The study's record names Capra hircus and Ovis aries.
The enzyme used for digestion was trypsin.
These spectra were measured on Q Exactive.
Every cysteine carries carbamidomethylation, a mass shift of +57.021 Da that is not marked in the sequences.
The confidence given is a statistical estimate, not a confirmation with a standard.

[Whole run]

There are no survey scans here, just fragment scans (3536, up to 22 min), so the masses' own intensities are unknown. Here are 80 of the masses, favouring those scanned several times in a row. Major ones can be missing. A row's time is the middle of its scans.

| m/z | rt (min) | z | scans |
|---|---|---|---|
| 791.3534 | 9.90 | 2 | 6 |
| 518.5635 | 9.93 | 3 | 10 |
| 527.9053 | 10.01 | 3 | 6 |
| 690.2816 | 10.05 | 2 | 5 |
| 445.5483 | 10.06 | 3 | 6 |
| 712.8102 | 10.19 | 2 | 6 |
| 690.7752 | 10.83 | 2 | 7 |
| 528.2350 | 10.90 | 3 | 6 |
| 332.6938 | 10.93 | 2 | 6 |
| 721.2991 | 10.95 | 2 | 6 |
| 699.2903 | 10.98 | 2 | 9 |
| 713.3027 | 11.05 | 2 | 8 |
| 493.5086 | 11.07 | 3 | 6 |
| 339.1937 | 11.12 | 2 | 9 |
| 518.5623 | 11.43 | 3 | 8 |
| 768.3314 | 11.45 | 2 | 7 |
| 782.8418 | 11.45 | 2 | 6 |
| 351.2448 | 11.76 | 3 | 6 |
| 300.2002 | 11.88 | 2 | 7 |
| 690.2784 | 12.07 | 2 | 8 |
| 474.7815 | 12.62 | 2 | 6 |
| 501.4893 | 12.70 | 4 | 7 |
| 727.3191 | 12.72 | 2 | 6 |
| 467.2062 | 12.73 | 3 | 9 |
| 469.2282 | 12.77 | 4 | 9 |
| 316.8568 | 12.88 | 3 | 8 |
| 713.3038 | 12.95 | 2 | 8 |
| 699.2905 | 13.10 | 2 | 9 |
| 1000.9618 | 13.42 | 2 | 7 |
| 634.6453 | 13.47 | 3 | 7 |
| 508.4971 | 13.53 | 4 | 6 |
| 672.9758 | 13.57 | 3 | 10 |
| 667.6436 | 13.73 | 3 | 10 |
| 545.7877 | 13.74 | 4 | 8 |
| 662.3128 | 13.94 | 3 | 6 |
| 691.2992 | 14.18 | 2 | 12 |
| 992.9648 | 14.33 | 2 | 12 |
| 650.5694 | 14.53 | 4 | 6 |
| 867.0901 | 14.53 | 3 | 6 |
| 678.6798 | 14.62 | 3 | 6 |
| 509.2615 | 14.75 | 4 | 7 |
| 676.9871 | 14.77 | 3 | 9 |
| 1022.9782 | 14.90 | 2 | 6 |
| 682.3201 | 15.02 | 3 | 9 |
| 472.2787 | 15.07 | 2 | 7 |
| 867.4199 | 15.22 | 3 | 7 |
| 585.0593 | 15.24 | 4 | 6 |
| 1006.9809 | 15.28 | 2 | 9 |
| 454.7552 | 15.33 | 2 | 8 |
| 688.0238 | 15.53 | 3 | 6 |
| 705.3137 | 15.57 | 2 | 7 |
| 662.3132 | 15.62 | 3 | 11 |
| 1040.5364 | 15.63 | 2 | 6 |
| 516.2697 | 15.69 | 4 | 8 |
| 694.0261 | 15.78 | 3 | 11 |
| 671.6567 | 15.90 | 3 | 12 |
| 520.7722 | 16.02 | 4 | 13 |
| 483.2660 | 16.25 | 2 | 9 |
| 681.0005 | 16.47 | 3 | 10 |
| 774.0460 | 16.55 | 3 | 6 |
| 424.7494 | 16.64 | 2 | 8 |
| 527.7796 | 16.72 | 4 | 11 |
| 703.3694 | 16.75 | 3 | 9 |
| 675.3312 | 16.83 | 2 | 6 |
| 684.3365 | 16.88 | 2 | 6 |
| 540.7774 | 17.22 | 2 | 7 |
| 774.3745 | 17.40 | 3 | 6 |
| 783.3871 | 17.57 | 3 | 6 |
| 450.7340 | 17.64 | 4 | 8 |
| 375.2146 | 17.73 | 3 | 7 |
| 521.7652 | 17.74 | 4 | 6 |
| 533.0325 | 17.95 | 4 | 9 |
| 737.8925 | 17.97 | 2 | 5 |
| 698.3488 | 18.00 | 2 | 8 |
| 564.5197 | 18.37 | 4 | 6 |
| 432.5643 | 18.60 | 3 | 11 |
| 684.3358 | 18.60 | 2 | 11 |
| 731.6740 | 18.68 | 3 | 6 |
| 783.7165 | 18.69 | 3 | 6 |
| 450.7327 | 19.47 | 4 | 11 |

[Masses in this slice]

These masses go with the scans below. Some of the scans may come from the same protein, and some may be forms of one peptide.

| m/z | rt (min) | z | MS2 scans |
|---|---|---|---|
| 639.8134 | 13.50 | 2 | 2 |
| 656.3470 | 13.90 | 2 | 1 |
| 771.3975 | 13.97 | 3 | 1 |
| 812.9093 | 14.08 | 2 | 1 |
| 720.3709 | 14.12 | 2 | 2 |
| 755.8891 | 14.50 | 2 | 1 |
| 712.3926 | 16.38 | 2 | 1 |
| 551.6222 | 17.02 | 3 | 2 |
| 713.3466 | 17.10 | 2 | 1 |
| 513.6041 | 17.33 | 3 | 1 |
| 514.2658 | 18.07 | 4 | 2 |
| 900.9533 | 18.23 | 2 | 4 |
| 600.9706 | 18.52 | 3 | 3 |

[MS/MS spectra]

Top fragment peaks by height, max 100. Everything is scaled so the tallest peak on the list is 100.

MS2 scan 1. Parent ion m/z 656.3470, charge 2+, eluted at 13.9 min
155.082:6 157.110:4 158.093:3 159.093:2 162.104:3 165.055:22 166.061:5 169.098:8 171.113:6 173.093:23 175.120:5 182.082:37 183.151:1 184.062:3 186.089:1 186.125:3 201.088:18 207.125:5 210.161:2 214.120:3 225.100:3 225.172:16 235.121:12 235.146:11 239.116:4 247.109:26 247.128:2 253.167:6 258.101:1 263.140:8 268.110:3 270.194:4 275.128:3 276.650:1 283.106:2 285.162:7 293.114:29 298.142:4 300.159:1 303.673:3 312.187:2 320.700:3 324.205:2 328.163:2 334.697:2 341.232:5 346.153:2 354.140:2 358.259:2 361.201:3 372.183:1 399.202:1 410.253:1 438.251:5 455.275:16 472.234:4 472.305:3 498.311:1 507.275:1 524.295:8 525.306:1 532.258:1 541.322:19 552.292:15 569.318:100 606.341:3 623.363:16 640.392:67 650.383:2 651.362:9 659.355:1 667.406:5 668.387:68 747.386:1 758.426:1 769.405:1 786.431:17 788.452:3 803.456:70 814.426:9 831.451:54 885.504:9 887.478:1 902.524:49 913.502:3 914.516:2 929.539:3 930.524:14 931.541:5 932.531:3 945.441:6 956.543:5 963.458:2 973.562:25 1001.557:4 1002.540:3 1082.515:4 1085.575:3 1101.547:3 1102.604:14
Sequence: RIANNVYVAEY, probability 99%
Ion assignments:
y(1)	182.082
b(2)-NH3	253.167
b(2)	270.194
b(5)-NH3²⁺	276.650
b(5)²⁺	285.162
y(2)-H2O	293.114
int VAE	300.159
b(3)-NH3	324.205
int NNV	328.163
b(6)²⁺	334.697
b(3)	341.232
int ANNV	399.202
b(4)-NH3	438.251
b(4)	455.275
a(5)	541.322
b(5)-NH3	552.292
b(5)	569.318
a(6)	640.392
b(6)-H2O	650.383
b(6)-NH3	651.362
b(6)	668.387
a(7)	803.456
b(7)-NH3	814.426
b(7)	831.451
a(8)	902.524
b(8)-NH3	913.502
b(8)	930.524
a(9)	973.562
b(9)	1001.557

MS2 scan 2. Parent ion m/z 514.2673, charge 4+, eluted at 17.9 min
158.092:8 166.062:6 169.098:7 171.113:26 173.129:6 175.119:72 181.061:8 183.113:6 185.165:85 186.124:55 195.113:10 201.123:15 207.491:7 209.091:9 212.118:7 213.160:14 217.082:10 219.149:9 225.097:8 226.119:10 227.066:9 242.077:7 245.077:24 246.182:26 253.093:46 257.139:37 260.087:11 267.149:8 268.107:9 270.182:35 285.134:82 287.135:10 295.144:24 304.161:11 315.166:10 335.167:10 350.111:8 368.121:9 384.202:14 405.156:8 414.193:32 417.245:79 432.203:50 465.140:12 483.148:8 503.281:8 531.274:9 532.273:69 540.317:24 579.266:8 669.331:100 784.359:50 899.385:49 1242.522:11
Sequence: LVGLLGKEDEVDDHDLER via the M+2 peak, probability 99%
Ion assignments:
y(1)-NH3	158.092
int GL	171.113
y(1)	175.119
a(2)	185.165
int GK	186.124
b(2)	213.160
int ED-CO	217.082
int DH-CO	225.097
int ED-H2O	227.066
int ED	245.077
int DH	253.093
b(3)	270.182
y(2)-NH3	287.135
y(2)	304.161
int GKE	315.166
y(5)²⁺	335.167
int DDH	368.121
y(3)	417.245
int DDHD	483.148
y(4)	532.273
y(5)	669.331
y(6)	784.359
y(7)	899.385
y(10)	1242.522

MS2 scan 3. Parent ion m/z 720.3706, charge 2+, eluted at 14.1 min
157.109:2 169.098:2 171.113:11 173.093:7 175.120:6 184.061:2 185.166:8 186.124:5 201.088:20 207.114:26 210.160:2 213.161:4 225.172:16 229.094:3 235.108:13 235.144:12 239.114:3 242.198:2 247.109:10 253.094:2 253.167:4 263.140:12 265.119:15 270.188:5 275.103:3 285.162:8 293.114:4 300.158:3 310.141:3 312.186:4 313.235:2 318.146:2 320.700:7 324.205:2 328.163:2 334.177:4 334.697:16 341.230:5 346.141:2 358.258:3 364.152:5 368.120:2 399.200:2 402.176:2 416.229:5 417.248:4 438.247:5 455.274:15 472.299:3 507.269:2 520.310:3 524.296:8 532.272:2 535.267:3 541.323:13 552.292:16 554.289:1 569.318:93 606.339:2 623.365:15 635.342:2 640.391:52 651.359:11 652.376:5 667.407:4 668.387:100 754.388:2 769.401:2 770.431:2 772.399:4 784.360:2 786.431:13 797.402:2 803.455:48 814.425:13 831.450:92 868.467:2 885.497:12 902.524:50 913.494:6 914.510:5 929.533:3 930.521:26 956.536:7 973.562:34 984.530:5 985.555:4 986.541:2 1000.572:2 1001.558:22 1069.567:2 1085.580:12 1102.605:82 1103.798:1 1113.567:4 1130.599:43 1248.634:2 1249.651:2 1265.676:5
Compared with scan 1, the neutral mass is about 128.05 Da heavier. Recurring here: that scan's b(3), b(4), b(5), b(6), b(6)²⁺, b(7), b(8) and b(9).
Sequence: RIANNVYVAEYAG, probability 99%
Ion assignments:
int VA	171.113
int AE-CO	173.093
int AE	201.088
int YA-CO	207.114
int NN	229.094
int YA	235.108
int VY-CO	235.144
a(2)	242.198
b(2)-NH3	253.167
int VY	263.140
int EY-CO	265.119
int EY-H2O	275.103
int EY	293.114
int VAE	300.158
y(3)	310.141
a(3)	313.235
b(3)-NH3	324.205
int NNV	328.163
int YVA	334.177
b(6)²⁺	334.697
b(3)	341.230
int AEY-H2O	346.141
int AEY	364.152
int ANNV	399.200
b(7)²⁺	416.229
b(4)-NH3	438.247
b(4)	455.274
a(5)	541.323
b(5)-NH3	552.292
b(5)	569.318
a(6)	640.391
b(6)-NH3	651.359
b(6)	668.387
a(7)	803.455
b(7)-NH3	814.425
b(7)	831.450
a(8)	902.524
b(8)-NH3	913.494
b(8)	930.521
a(9)	973.562
b(9)-NH3	984.530
b(9)	1001.558
a(10)	1102.605
b(10)-NH3	1113.567
b(10)	1130.599

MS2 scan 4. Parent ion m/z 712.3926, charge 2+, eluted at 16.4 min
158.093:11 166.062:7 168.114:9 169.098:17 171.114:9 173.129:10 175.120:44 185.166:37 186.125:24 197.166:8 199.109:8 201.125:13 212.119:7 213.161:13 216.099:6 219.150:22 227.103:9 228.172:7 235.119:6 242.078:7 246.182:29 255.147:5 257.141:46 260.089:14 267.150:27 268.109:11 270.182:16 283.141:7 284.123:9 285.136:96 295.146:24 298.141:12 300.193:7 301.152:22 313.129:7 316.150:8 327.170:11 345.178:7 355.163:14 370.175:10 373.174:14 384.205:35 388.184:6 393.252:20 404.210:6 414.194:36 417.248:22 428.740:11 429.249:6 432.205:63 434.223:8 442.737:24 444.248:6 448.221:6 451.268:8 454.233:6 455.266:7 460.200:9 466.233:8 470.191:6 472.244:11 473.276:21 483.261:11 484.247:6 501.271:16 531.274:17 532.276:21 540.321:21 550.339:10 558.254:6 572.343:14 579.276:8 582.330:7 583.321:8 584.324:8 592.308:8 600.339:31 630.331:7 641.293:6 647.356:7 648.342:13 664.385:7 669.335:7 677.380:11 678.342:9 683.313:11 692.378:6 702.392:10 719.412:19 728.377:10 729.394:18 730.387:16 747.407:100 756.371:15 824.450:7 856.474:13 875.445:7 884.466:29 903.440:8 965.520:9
Sequence: KGDSLVFHFFVK, probability 99%
Ion assignments:
b(2)-H2O	168.114
b(2)-NH3	169.098
b(2)	186.125
y(2)-H2O	228.172
int GDS-H2O	242.078
y(2)	246.182
int GDS	260.089
b(3)-H2O	283.141
b(3)-NH3	284.123
int DSL-H2O	298.141
int SLV	300.193
b(3)	301.152
int DSL	316.150
b(4)-H2O	370.175
int GDSL	373.174
int VFH	384.205
b(4)	388.184
y(3)	393.252
y(6)-NH3²⁺	404.210
int FHF	432.205
b(8)-NH3²⁺	434.223
b(8)²⁺	442.737
a(5)	473.276
b(5)-H2O	483.261
b(5)-NH3	484.247
b(5)	501.271
int VFHF	531.274
y(4)	540.321
a(6)	572.343
int FHFF	579.276
b(6)-H2O	582.330
b(6)	600.339
b(11)-H2O²⁺	630.331
y(11)²⁺	648.342
y(5)	677.380
a(7)	719.412
b(7)-H2O	729.394
b(7)-NH3	730.387
b(7)	747.407
y(6)	824.450
a(8)	856.474
b(8)	884.466

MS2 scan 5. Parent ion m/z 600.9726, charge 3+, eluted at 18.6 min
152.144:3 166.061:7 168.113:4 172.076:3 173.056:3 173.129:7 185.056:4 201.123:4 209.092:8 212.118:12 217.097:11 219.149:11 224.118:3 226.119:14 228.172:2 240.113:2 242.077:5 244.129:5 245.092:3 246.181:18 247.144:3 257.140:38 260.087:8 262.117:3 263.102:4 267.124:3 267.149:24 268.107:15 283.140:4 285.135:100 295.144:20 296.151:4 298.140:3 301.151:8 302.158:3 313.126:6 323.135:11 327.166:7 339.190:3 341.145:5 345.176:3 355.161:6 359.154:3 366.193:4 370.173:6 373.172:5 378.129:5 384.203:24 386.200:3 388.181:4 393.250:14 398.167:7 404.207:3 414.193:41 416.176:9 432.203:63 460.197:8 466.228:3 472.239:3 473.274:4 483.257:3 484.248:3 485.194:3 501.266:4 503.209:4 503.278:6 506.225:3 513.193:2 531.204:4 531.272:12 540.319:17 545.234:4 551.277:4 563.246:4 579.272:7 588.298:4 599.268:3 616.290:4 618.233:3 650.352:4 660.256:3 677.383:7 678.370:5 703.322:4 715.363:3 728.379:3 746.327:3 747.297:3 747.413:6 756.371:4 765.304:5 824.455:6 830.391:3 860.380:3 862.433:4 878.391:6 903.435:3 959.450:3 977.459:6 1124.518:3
Relative to scan 4, this peptide measures about 377.13 Da heavier. Shared peaks include scan 4's y(2), y(3), y(4), y(5) and y(6). Moved by the same mass: that scan's b(2) to 563.246 (b(5) here), b(4) to 765.304 (b(7) here), b(5) to 878.391 (b(8) here), b(6) to 977.459 (b(9) here), b(7) to 1124.518 (b(10) here).
Sequence: FN[Deamidated]DKGDSLVFHFFVK, probability 95%
Ion assignments:
y(2)-H2O	228.172
b(2)-H2O	245.092
y(2)	246.181
b(2)	263.102
y(5)²⁺	339.190
b(3)	378.129
y(3)	393.250
b(4)	506.225
y(4)	540.319
b(5)-H2O	545.234
b(5)	563.246
b(6)-H2O	660.256
y(5)	677.383
b(7)-H2O	747.297
b(7)	765.304
y(6)	824.455
b(8)-H2O	860.380
b(8)	878.391
b(9)-H2O	959.450
b(9)	977.459
b(10)	1124.518

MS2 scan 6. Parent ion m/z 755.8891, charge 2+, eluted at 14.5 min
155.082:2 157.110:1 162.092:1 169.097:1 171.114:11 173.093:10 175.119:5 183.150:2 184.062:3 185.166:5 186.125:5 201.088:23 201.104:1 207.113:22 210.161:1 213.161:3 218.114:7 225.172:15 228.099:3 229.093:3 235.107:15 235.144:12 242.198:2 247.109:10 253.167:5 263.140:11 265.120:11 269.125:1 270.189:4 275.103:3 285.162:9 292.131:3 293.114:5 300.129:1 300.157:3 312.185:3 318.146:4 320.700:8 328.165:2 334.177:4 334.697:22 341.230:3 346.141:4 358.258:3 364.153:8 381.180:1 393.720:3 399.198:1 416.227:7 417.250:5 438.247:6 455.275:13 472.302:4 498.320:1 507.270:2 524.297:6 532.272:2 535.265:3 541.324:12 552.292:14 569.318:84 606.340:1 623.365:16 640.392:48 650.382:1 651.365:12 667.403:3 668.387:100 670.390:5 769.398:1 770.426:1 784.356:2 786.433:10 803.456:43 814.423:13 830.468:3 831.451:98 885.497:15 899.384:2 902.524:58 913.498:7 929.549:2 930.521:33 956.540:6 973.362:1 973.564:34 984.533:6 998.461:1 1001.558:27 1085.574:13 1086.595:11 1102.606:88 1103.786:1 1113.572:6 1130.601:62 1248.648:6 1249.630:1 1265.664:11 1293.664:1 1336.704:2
Against scan 3, the neutral mass is about 71.04 Da heavier. The peaks in common include scan 3's b(4), b(5), b(6), b(7), b(7)²⁺, b(8), b(9) and b(10). Shifted by that mass: that scan's y(3) to 381.180 (y(4) here).
Sequence: RIANNVYVAEYAGA, probability 99%
Ion assignments:
int VA	171.114
int AE-CO	173.093
int AE	201.088
int YA-CO	207.113
y(3)	218.114
int NN	229.093
int YA	235.107
int VY-CO	235.144
a(2)	242.198
b(2)-NH3	253.167
int VY	263.140
int EY-CO	265.120
int EY-H2O	275.103
int YAG	292.131
int EY	293.114
int ANN	300.129
int VAE	300.157
int NNV	328.165
int YVA	334.177
b(3)	341.230
int AEY-H2O	346.141
int AEY	364.153
y(4)	381.180
int ANNV	399.198
b(7)²⁺	416.227
b(4)-NH3	438.247
b(4)	455.275
a(5)	541.324
b(5)-NH3	552.292
b(5)	569.318
a(6)	640.392
b(6)-H2O	650.382
b(6)-NH3	651.365
b(6)	668.387
a(7)	803.456
b(7)-NH3	814.423
b(7)	831.451
a(8)	902.524
b(8)-NH3	913.498
b(8)	930.521
a(9)	973.564
b(9)-NH3	984.533
b(9)	1001.558
a(10)	1102.606
b(10)-NH3	1113.572
b(10)	1130.601
a(11)	1265.664
b(11)	1293.664

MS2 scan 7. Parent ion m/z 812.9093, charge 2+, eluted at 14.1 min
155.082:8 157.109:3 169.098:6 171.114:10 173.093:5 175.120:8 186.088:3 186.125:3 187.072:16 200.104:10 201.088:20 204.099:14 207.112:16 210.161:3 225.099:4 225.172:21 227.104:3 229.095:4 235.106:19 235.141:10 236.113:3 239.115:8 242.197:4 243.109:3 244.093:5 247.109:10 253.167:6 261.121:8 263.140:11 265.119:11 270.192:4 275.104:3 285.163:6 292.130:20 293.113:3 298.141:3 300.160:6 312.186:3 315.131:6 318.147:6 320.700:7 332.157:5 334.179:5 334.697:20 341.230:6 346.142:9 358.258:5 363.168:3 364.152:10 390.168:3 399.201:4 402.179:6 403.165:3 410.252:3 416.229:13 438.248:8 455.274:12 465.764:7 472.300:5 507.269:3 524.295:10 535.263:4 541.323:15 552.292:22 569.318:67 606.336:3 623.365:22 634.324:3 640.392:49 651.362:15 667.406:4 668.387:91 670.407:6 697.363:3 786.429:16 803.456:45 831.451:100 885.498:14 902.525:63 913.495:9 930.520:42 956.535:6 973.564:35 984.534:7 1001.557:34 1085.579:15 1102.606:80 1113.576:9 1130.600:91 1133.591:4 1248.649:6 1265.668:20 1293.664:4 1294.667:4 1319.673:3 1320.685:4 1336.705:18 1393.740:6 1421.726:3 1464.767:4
Compared with scan 6, this peptide measures about 114.04 Da heavier. Shared peaks include that scan's b(5), b(6), b(7), b(7)²⁺, b(8), b(9), b(10) and b(11). Shifted by that mass: that scan's y(3) to 332.157 (y(4) here).
Sequence: RIANNVYVAEYAGAN, probability 99%
Ion assignments:
int VA	171.114
int AE-CO	173.093
y(2)-H2O	186.088
y(2)-NH3	187.072
int AGA	200.104
int AE	201.088
y(2)	204.099
int NN	229.095
a(2)	242.197
y(3)-H2O	243.109
y(3)-NH3	244.093
b(2)-NH3	253.167
y(3)	261.121
int VY	263.140
int EY-CO	265.119
b(2)	270.192
int EY-H2O	275.104
int YAG	292.130
int EY	293.113
int VAE	300.160
y(4)-NH3	315.131
y(4)	332.157
int YVA	334.179
b(3)	341.230
int AEY-H2O	346.142
int YAGA	363.168
int AEY	364.152
int ANNV	399.201
b(7)²⁺	416.229
b(4)-NH3	438.248
b(4)	455.274
b(8)²⁺	465.764
a(5)	541.323
b(5)-NH3	552.292
b(5)	569.318
a(6)	640.392
b(6)-NH3	651.362
b(6)	668.387
a(7)	803.456
b(7)	831.451
a(8)	902.525
b(8)-NH3	913.495
b(8)	930.520
a(9)	973.564
b(9)-NH3	984.534
b(9)	1001.557
a(10)	1102.606
b(10)-NH3	1113.576
b(10)	1130.600
a(11)	1265.668
b(11)	1293.664
b(11) 13C	1294.667
b(13)	1421.726

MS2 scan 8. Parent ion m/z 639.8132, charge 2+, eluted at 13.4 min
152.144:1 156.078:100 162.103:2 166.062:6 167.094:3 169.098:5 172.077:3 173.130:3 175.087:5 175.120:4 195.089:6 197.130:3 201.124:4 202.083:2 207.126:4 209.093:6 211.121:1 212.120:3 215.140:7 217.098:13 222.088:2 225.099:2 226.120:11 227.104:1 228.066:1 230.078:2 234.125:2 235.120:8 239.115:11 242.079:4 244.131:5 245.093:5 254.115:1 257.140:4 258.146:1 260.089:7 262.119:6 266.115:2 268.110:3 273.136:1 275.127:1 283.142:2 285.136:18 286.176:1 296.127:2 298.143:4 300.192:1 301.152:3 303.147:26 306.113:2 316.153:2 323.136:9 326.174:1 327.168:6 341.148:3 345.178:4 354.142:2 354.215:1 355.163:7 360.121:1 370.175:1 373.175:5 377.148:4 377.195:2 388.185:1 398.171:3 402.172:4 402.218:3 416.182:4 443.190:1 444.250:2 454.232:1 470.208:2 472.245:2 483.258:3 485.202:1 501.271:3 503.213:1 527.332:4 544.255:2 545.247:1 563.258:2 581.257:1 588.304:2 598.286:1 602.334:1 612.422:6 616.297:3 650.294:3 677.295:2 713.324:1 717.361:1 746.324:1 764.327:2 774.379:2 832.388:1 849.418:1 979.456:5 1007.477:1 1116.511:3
Sequence: FNDKGDSLVFH, probability 99%
Ion assignments:
y(1)	156.078
a(2)	234.125
int GDS-H2O	242.079
b(2)-NH3	245.093
int GDS	260.089
b(2)	262.119
y(2)-H2O	285.136
int DSL-H2O	298.143
int SLV	300.192
int DKG	301.152
y(2)	303.147
int DSL	316.153
b(3)-NH3	360.121
int GDSL	373.175
b(3)	377.148
int KGDS	388.185
y(3)	402.218
int DKGD	416.182
b(5)-H2O	544.255
y(5)	602.334
b(6)	677.295
y(6)	717.361
b(7)-H2O	746.324
b(7)	764.327
y(7)	774.379

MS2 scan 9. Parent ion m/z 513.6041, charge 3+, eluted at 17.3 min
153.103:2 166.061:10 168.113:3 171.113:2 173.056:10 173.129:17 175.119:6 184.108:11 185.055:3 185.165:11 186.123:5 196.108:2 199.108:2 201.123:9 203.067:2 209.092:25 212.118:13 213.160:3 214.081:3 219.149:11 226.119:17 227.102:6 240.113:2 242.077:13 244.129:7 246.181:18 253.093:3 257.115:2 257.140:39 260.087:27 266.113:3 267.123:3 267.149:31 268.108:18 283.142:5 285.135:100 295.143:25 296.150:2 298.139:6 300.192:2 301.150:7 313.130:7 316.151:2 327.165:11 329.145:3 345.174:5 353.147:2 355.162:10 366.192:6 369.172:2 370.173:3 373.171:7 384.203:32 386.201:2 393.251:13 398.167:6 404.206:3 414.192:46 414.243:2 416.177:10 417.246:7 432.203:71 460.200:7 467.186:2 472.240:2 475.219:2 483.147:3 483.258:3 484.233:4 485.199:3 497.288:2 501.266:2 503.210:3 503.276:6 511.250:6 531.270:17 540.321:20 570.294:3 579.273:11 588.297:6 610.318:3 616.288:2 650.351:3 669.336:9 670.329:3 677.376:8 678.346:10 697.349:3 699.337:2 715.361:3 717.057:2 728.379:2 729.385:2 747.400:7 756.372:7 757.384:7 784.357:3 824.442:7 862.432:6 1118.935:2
Against scan 4, this peptide measures about 115.02 Da heavier. Recurring here: that scan's y(2), y(3), y(4), y(5) and y(6). Moved by the same mass: scan 4's b(2) to 301.150 (b(3) here), b(3) to 416.177 (b(4) here), b(4) to 503.210 (b(5) here), b(5) to 616.288 (b(6) here), b(6) to 715.361 (b(7) here).
Sequence: DKGDSLVFHFFVK, probability 99%
Ion assignments:
b(2)-H2O	226.119
b(2)-NH3	227.102
b(2)	244.129
y(2)	246.181
b(3)-H2O	283.142
b(3)	301.150
y(3)	393.251
b(4)-H2O	398.167
b(4)	416.177
b(5)-H2O	485.199
b(5)	503.210
y(4)	540.321
a(6)	588.297
b(6)	616.288
y(5)	677.376
b(7)-H2O	697.349
b(7)	715.361
y(6)	824.442
b(8)	862.432

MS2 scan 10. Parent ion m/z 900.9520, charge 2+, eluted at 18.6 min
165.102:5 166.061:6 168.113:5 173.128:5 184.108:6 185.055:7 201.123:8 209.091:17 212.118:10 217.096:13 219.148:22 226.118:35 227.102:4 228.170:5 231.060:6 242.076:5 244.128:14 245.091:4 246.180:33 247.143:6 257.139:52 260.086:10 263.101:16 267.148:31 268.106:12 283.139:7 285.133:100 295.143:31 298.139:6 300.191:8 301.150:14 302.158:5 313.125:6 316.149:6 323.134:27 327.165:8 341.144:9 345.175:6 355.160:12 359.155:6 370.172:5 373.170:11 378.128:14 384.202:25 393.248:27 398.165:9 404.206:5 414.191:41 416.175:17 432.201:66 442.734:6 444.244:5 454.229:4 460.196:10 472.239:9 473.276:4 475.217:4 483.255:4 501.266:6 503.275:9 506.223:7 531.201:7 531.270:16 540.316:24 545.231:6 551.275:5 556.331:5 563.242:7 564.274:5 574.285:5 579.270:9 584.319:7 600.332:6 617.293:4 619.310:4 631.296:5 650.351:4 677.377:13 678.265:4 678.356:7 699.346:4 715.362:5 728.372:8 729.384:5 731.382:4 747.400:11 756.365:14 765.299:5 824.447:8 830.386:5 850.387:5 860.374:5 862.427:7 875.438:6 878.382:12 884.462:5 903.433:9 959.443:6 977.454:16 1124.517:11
The same neutral mass as scan 5, at another charge and at about the same time. The peaks in common include scan 5's b(8), b(9), b(10), y(2), y(3), y(4), y(5) and y(6).
Sequence: FN[Deamidated]DKGDSLVFHFFVK, probability 98%
Ion assignments:
y(2)-H2O	228.170
b(2)-H2O	245.091
y(2)	246.180
b(2)	263.101
b(3)	378.128
y(3)	393.248
b(4)	506.223
y(4)	540.316
b(5)-H2O	545.231
b(5)	563.242
b(11)²⁺	631.296
y(5)	677.377
b(6)	678.265
b(7)	765.299
y(6)	824.447
a(8)	850.387
b(8)-H2O	860.374
b(8)	878.382
b(9)-H2O	959.443
b(9)	977.454
b(10)	1124.517

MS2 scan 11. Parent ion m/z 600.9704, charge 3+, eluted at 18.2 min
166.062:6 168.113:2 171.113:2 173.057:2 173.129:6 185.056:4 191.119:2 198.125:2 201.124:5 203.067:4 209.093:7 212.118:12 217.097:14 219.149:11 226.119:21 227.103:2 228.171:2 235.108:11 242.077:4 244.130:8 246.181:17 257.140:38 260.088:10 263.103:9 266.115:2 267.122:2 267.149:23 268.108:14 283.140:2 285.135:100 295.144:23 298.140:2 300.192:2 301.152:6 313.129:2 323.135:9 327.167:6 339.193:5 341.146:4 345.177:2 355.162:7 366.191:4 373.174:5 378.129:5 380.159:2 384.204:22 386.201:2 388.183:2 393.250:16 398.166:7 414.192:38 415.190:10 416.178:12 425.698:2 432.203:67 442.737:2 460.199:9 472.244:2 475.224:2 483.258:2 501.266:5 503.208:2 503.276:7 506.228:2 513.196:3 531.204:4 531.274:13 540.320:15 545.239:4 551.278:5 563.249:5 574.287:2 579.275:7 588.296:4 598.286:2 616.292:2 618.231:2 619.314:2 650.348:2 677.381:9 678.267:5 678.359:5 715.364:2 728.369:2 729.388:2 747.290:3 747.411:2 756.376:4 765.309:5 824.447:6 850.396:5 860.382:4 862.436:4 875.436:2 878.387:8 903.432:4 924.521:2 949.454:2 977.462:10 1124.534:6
Same neutral mass as scan 10, at another charge and at about the same time. The peaks in common include scan 10's b(8), b(9), b(10), y(2), y(3), y(4), y(5) and y(6).
Sequence: FN[Deamidated]DKGDSLVFHFFVK, probability 98%
Ion assignments:
y(2)-H2O	228.171
a(2)	235.108
y(2)	246.181
b(2)	263.103
y(5)²⁺	339.193
b(3)	378.129
y(3)	393.250
b(4)	506.228
y(4)	540.320
b(5)-H2O	545.239
b(5)	563.249
y(5)	677.381
b(6)	678.267
b(7)-H2O	747.290
b(7)	765.309
y(6)	824.447
a(8)	850.396
b(8)-H2O	860.382
b(8)	878.387
b(9)	977.462
b(10)	1124.534

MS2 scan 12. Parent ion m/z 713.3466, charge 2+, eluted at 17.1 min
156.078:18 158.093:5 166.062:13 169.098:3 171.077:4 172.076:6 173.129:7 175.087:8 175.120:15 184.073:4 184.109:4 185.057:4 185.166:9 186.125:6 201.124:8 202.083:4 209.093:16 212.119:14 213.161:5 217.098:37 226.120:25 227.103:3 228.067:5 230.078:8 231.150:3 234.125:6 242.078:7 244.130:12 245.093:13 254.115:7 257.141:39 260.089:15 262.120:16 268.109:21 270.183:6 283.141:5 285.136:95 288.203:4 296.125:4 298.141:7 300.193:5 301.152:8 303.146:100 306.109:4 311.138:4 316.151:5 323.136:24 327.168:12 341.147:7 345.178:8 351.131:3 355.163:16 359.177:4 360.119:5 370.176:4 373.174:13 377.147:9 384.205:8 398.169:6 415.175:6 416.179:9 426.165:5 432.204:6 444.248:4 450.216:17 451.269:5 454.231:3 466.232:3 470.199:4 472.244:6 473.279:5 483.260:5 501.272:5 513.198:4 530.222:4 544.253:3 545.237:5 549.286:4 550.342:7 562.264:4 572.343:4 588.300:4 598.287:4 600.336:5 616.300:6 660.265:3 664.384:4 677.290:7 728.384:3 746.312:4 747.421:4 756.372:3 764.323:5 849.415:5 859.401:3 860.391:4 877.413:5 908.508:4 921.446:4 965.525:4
Relative to scan 8, this peptide measures about 147.07 Da heavier. Shared peaks include that scan's b(2), b(3), b(6) and b(7). Moved by the same mass: that scan's y(1) to 303.146 (y(2) here), y(2) to 450.216 (y(3) here), y(3) to 549.286 (y(4) here), y(7) to 921.446 (y(8) here).
Sequence: FNDKGDSLVFHF, probability 99%
Ion assignments:
a(2)	234.125
int GDS-H2O	242.078
b(2)-NH3	245.093
int GDS	260.089
b(2)	262.120
y(2)-H2O	285.136
int DSL-H2O	298.141
int SLV	300.193
int DKG	301.152
y(2)	303.146
int DSL	316.151
b(3)-NH3	360.119
int GDSL	373.174
b(3)	377.147
int VFH	384.205
int DKGD	416.179
y(3)-H2O	432.204
y(3)	450.216
b(5)-H2O	544.253
b(5)-NH3	545.237
y(4)	549.286
b(5)	562.264
b(6)-NH3	660.265
b(6)	677.290
b(7)-H2O	746.312
b(7)	764.323
a(8)	849.415
b(8)-H2O	859.401
b(8)-NH3	860.391
b(8)	877.413
y(8)	921.446

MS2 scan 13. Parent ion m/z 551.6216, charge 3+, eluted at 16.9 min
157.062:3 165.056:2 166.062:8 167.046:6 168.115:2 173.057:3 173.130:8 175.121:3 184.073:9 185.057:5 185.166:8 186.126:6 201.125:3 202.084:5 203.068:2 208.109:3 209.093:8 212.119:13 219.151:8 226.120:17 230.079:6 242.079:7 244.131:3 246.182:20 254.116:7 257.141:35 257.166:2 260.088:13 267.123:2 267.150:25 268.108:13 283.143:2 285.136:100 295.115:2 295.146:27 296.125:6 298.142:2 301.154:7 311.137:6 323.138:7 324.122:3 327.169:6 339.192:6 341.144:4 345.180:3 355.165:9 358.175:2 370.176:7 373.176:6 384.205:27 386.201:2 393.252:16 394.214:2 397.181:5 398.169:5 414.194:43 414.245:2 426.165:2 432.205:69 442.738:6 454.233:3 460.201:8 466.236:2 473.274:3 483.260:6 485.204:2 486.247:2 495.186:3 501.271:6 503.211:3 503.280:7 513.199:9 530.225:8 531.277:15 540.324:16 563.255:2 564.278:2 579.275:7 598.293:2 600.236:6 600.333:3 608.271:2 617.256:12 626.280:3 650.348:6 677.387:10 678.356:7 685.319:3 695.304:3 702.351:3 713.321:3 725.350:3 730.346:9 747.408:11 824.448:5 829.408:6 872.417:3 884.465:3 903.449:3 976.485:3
Against scan 9, the neutral mass is about 114.05 Da heavier. The peaks in common include that scan's y(2), y(3), y(4), y(5) and y(6). Shifted by that mass: that scan's b(2) to 358.175 (b(3) here), b(4) to 530.225 (b(5) here), b(5) to 617.256 (b(6) here), b(6) to 730.346 (b(7) here), b(7) to 829.408 (b(8) here).
Sequence: NDKGDSLVFHFFVK, probability 99%
Ion assignments:
a(2)	202.084
b(2)	230.079
y(2)	246.182
y(5)²⁺	339.192
b(3)-NH3	341.144
b(3)	358.175
y(3)	393.252
b(4)-H2O	397.181
b(4)-NH3	398.169
b(5)-NH3	513.199
b(5)	530.225
y(4)	540.324
b(6)-NH3	600.236
b(6)	617.256
y(5)	677.387
a(7)	702.351
b(7)-NH3	713.321
b(7)	730.346
y(6)	824.448
b(8)	829.408
b(9)	976.485

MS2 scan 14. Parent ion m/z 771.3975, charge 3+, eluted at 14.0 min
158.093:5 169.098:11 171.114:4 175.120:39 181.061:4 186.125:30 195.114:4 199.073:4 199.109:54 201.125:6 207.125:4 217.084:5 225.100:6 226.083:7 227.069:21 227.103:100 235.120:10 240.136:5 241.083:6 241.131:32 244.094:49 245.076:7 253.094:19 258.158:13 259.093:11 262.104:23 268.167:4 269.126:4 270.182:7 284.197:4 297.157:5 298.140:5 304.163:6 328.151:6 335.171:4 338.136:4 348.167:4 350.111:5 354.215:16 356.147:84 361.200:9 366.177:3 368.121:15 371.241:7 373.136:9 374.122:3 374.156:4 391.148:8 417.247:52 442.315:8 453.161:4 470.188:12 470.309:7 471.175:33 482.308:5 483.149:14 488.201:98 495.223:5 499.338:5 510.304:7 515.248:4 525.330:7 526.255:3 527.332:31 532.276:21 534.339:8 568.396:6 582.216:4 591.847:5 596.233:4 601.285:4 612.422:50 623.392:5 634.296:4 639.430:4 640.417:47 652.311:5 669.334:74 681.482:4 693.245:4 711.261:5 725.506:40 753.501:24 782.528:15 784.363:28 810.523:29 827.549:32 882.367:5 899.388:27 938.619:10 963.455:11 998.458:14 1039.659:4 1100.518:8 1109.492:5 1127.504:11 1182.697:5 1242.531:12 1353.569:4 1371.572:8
Sequence: TRLVGLLGKEDEVDDHDLER via the M+3 peak, probability 99%
Ion assignments:
y(1)-NH3	158.093
y(1)	175.120
b(3)²⁺	186.125
b(2)-NH3	241.131
b(2)	258.158
int LVG	270.182
int GLL	284.197
y(2)	304.163
y(5)²⁺	335.171
b(3)-NH3	354.215
int HDL	366.177
int DDH	368.121
b(3)	371.241
int EDE	374.122
y(3)	417.247
a(4)	442.315
b(4)	470.309
int DDHD	483.149
int HDLE	495.223
a(5)	499.338
b(5)-NH3	510.304
y(4)-NH3	515.248
b(10)-H2O²⁺	525.330
b(5)	527.332
y(4)	532.276
b(10)²⁺	534.339
b(11)²⁺	591.847
a(6)	612.422
b(6)-NH3	623.392
b(6)	640.417
y(5)-NH3	652.311
y(5)	669.334
a(7)	725.506
b(7)	753.501
a(8)	782.528
y(6)	784.363
b(8)	810.523
y(7)-NH3	882.367
y(7)	899.388
b(9)	938.619
y(8)	998.458
y(9)-H2O	1109.492
y(9)	1127.504
b(11)	1182.697
y(10)	1242.531
y(11)-H2O	1353.569
y(11)	1371.572

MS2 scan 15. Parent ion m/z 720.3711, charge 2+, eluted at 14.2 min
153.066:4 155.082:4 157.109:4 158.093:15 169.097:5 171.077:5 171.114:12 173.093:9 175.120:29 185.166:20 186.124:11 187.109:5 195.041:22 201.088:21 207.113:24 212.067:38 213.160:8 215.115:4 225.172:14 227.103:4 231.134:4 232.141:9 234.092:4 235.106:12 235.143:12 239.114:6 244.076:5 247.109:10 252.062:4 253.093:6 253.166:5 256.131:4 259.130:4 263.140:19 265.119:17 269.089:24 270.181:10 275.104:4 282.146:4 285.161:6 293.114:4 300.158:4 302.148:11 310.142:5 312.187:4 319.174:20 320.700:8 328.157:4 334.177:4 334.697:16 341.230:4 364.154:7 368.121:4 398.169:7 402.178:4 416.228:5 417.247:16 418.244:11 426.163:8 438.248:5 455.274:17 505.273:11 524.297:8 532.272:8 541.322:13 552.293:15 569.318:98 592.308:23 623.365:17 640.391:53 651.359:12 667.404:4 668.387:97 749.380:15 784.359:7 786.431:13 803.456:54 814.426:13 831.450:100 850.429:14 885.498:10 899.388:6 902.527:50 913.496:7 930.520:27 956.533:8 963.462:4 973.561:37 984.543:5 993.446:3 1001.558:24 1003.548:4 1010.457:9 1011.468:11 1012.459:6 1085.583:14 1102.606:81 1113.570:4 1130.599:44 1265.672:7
The same precursor as scan 3 and at about the same time. Recurring here: scan 3's b(6), b(6)²⁺, b(7), b(7)²⁺, b(8), b(9), b(10) and y(3).
Sequence: RIANNVYVAEYAG, probability 99%
Ion assignments:
b(2)-NH3	253.166
int VAE-H2O	282.146
int VAE	300.158
y(3)	310.142
int YVA	334.177
b(6)²⁺	334.697
b(3)	341.230
int AEY	364.154
b(7)²⁺	416.228
b(4)-NH3	438.248
b(4)	455.274
a(5)	541.322
b(5)-NH3	552.293
b(5)	569.318
a(6)	640.391
b(6)-NH3	651.359
b(6)	668.387
a(7)	803.456
b(7)-NH3	814.426
b(7)	831.450
a(8)	902.527
b(8)-NH3	913.496
b(8)	930.520
a(9)	973.561
b(9)	1001.558
a(10)	1102.606
b(10)-NH3	1113.570
b(10)	1130.599

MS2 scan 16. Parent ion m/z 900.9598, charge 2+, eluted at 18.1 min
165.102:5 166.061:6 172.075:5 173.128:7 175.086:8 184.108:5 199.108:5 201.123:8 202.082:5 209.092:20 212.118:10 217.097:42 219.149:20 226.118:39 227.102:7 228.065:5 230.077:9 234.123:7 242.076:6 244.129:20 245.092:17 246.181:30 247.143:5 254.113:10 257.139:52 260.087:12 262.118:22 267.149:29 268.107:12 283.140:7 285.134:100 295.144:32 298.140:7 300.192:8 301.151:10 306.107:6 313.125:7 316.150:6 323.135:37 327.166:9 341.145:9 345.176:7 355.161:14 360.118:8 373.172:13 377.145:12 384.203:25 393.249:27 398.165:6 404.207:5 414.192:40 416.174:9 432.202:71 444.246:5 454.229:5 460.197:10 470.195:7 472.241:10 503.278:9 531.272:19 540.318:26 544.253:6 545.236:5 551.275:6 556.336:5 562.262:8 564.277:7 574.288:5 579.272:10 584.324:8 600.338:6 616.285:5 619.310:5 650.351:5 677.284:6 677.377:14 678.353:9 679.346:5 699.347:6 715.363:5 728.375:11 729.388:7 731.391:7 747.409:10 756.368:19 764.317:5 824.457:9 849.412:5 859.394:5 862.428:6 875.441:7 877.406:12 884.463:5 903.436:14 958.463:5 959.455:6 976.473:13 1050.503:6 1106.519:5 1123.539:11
Sequence: FNDKGDSLVFHFFVK via the M+1 peak, probability 99%
Ion assignments:
a(2)	234.123
int GDS-H2O	242.076
b(2)-NH3	245.092
y(2)	246.181
int GDS	260.087
b(2)	262.118
int DSL-H2O	298.140
int SLV	300.192
int DKG	301.151
int DSL	316.150
b(3)-NH3	360.118
int GDSL	373.172
b(3)	377.145
int VFH	384.203
y(3)	393.249
int DKGD	416.174
int FHF	432.202
int VFHF	531.272
y(4)	540.318
b(5)-H2O	544.253
b(5)-NH3	545.236
b(5)	562.262
int FHFF	579.272
b(6)	677.284
y(5)	677.377
b(7)	764.317
a(8)	849.412
b(8)-H2O	859.394
b(8)	877.406
b(9)-H2O	958.463
b(9)-NH3	959.455
b(9)	976.473
b(10)-NH3	1106.519
b(10)	1123.539

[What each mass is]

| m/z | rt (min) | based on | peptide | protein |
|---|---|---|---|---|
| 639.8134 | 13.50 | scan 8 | FNDKGDSLVFH | Uncharacterized protein (A0AC11D8A9) |
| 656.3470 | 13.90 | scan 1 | RIANNVYVAEY | Uncharacterized protein (A0AC11D8A9) |
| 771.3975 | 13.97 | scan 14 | TRLVGLLGKEDEVDDHDLER via the M+3 peak | Uncharacterized protein (A0AC11D8A9) |
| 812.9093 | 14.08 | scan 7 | RIANNVYVAEYAGAN | Uncharacterized protein (A0AC11D8A9) |
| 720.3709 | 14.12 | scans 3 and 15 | RIANNVYVAEYAG | Uncharacterized protein (A0AC11D8A9) |
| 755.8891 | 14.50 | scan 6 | RIANNVYVAEYAGA | Uncharacterized protein (A0AC11D8A9) |
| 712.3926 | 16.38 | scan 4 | KGDSLVFHFFVK | Uncharacterized protein (A0AC11D8A9) |
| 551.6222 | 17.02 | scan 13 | NDKGDSLVFHFFVK | Uncharacterized protein (A0AC11D8A9) |
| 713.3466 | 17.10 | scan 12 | FNDKGDSLVFHF | Uncharacterized protein (A0AC11D8A9) |
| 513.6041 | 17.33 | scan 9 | DKGDSLVFHFFVK | Uncharacterized protein (A0AC11D8A9) |
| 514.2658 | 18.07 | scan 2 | LVGLLGKEDEVDDHDLER via the M+2 peak | Uncharacterized protein (A0AC11D8A9) |
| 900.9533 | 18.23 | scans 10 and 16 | FNDKGDSLVFHFFVK via the M+1 peak | Uncharacterized protein (A0AC11D8A9) |
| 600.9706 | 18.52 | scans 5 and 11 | FN[Deamidated]DKGDSLVFHFFVK | Uncharacterized protein (A0AC11D8A9) |

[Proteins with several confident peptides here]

- Scans 1, 2, 3, 4, 5, 6, 7, 8, 9, 10, 11, 12, 13, 14, 15 and 16: 12 peptides of Uncharacterized protein (LOC121818296, A0AC11D8A9, Ovis aries). These scans cover residues 60-74, 88-102 and 128-147 of its 174 residues.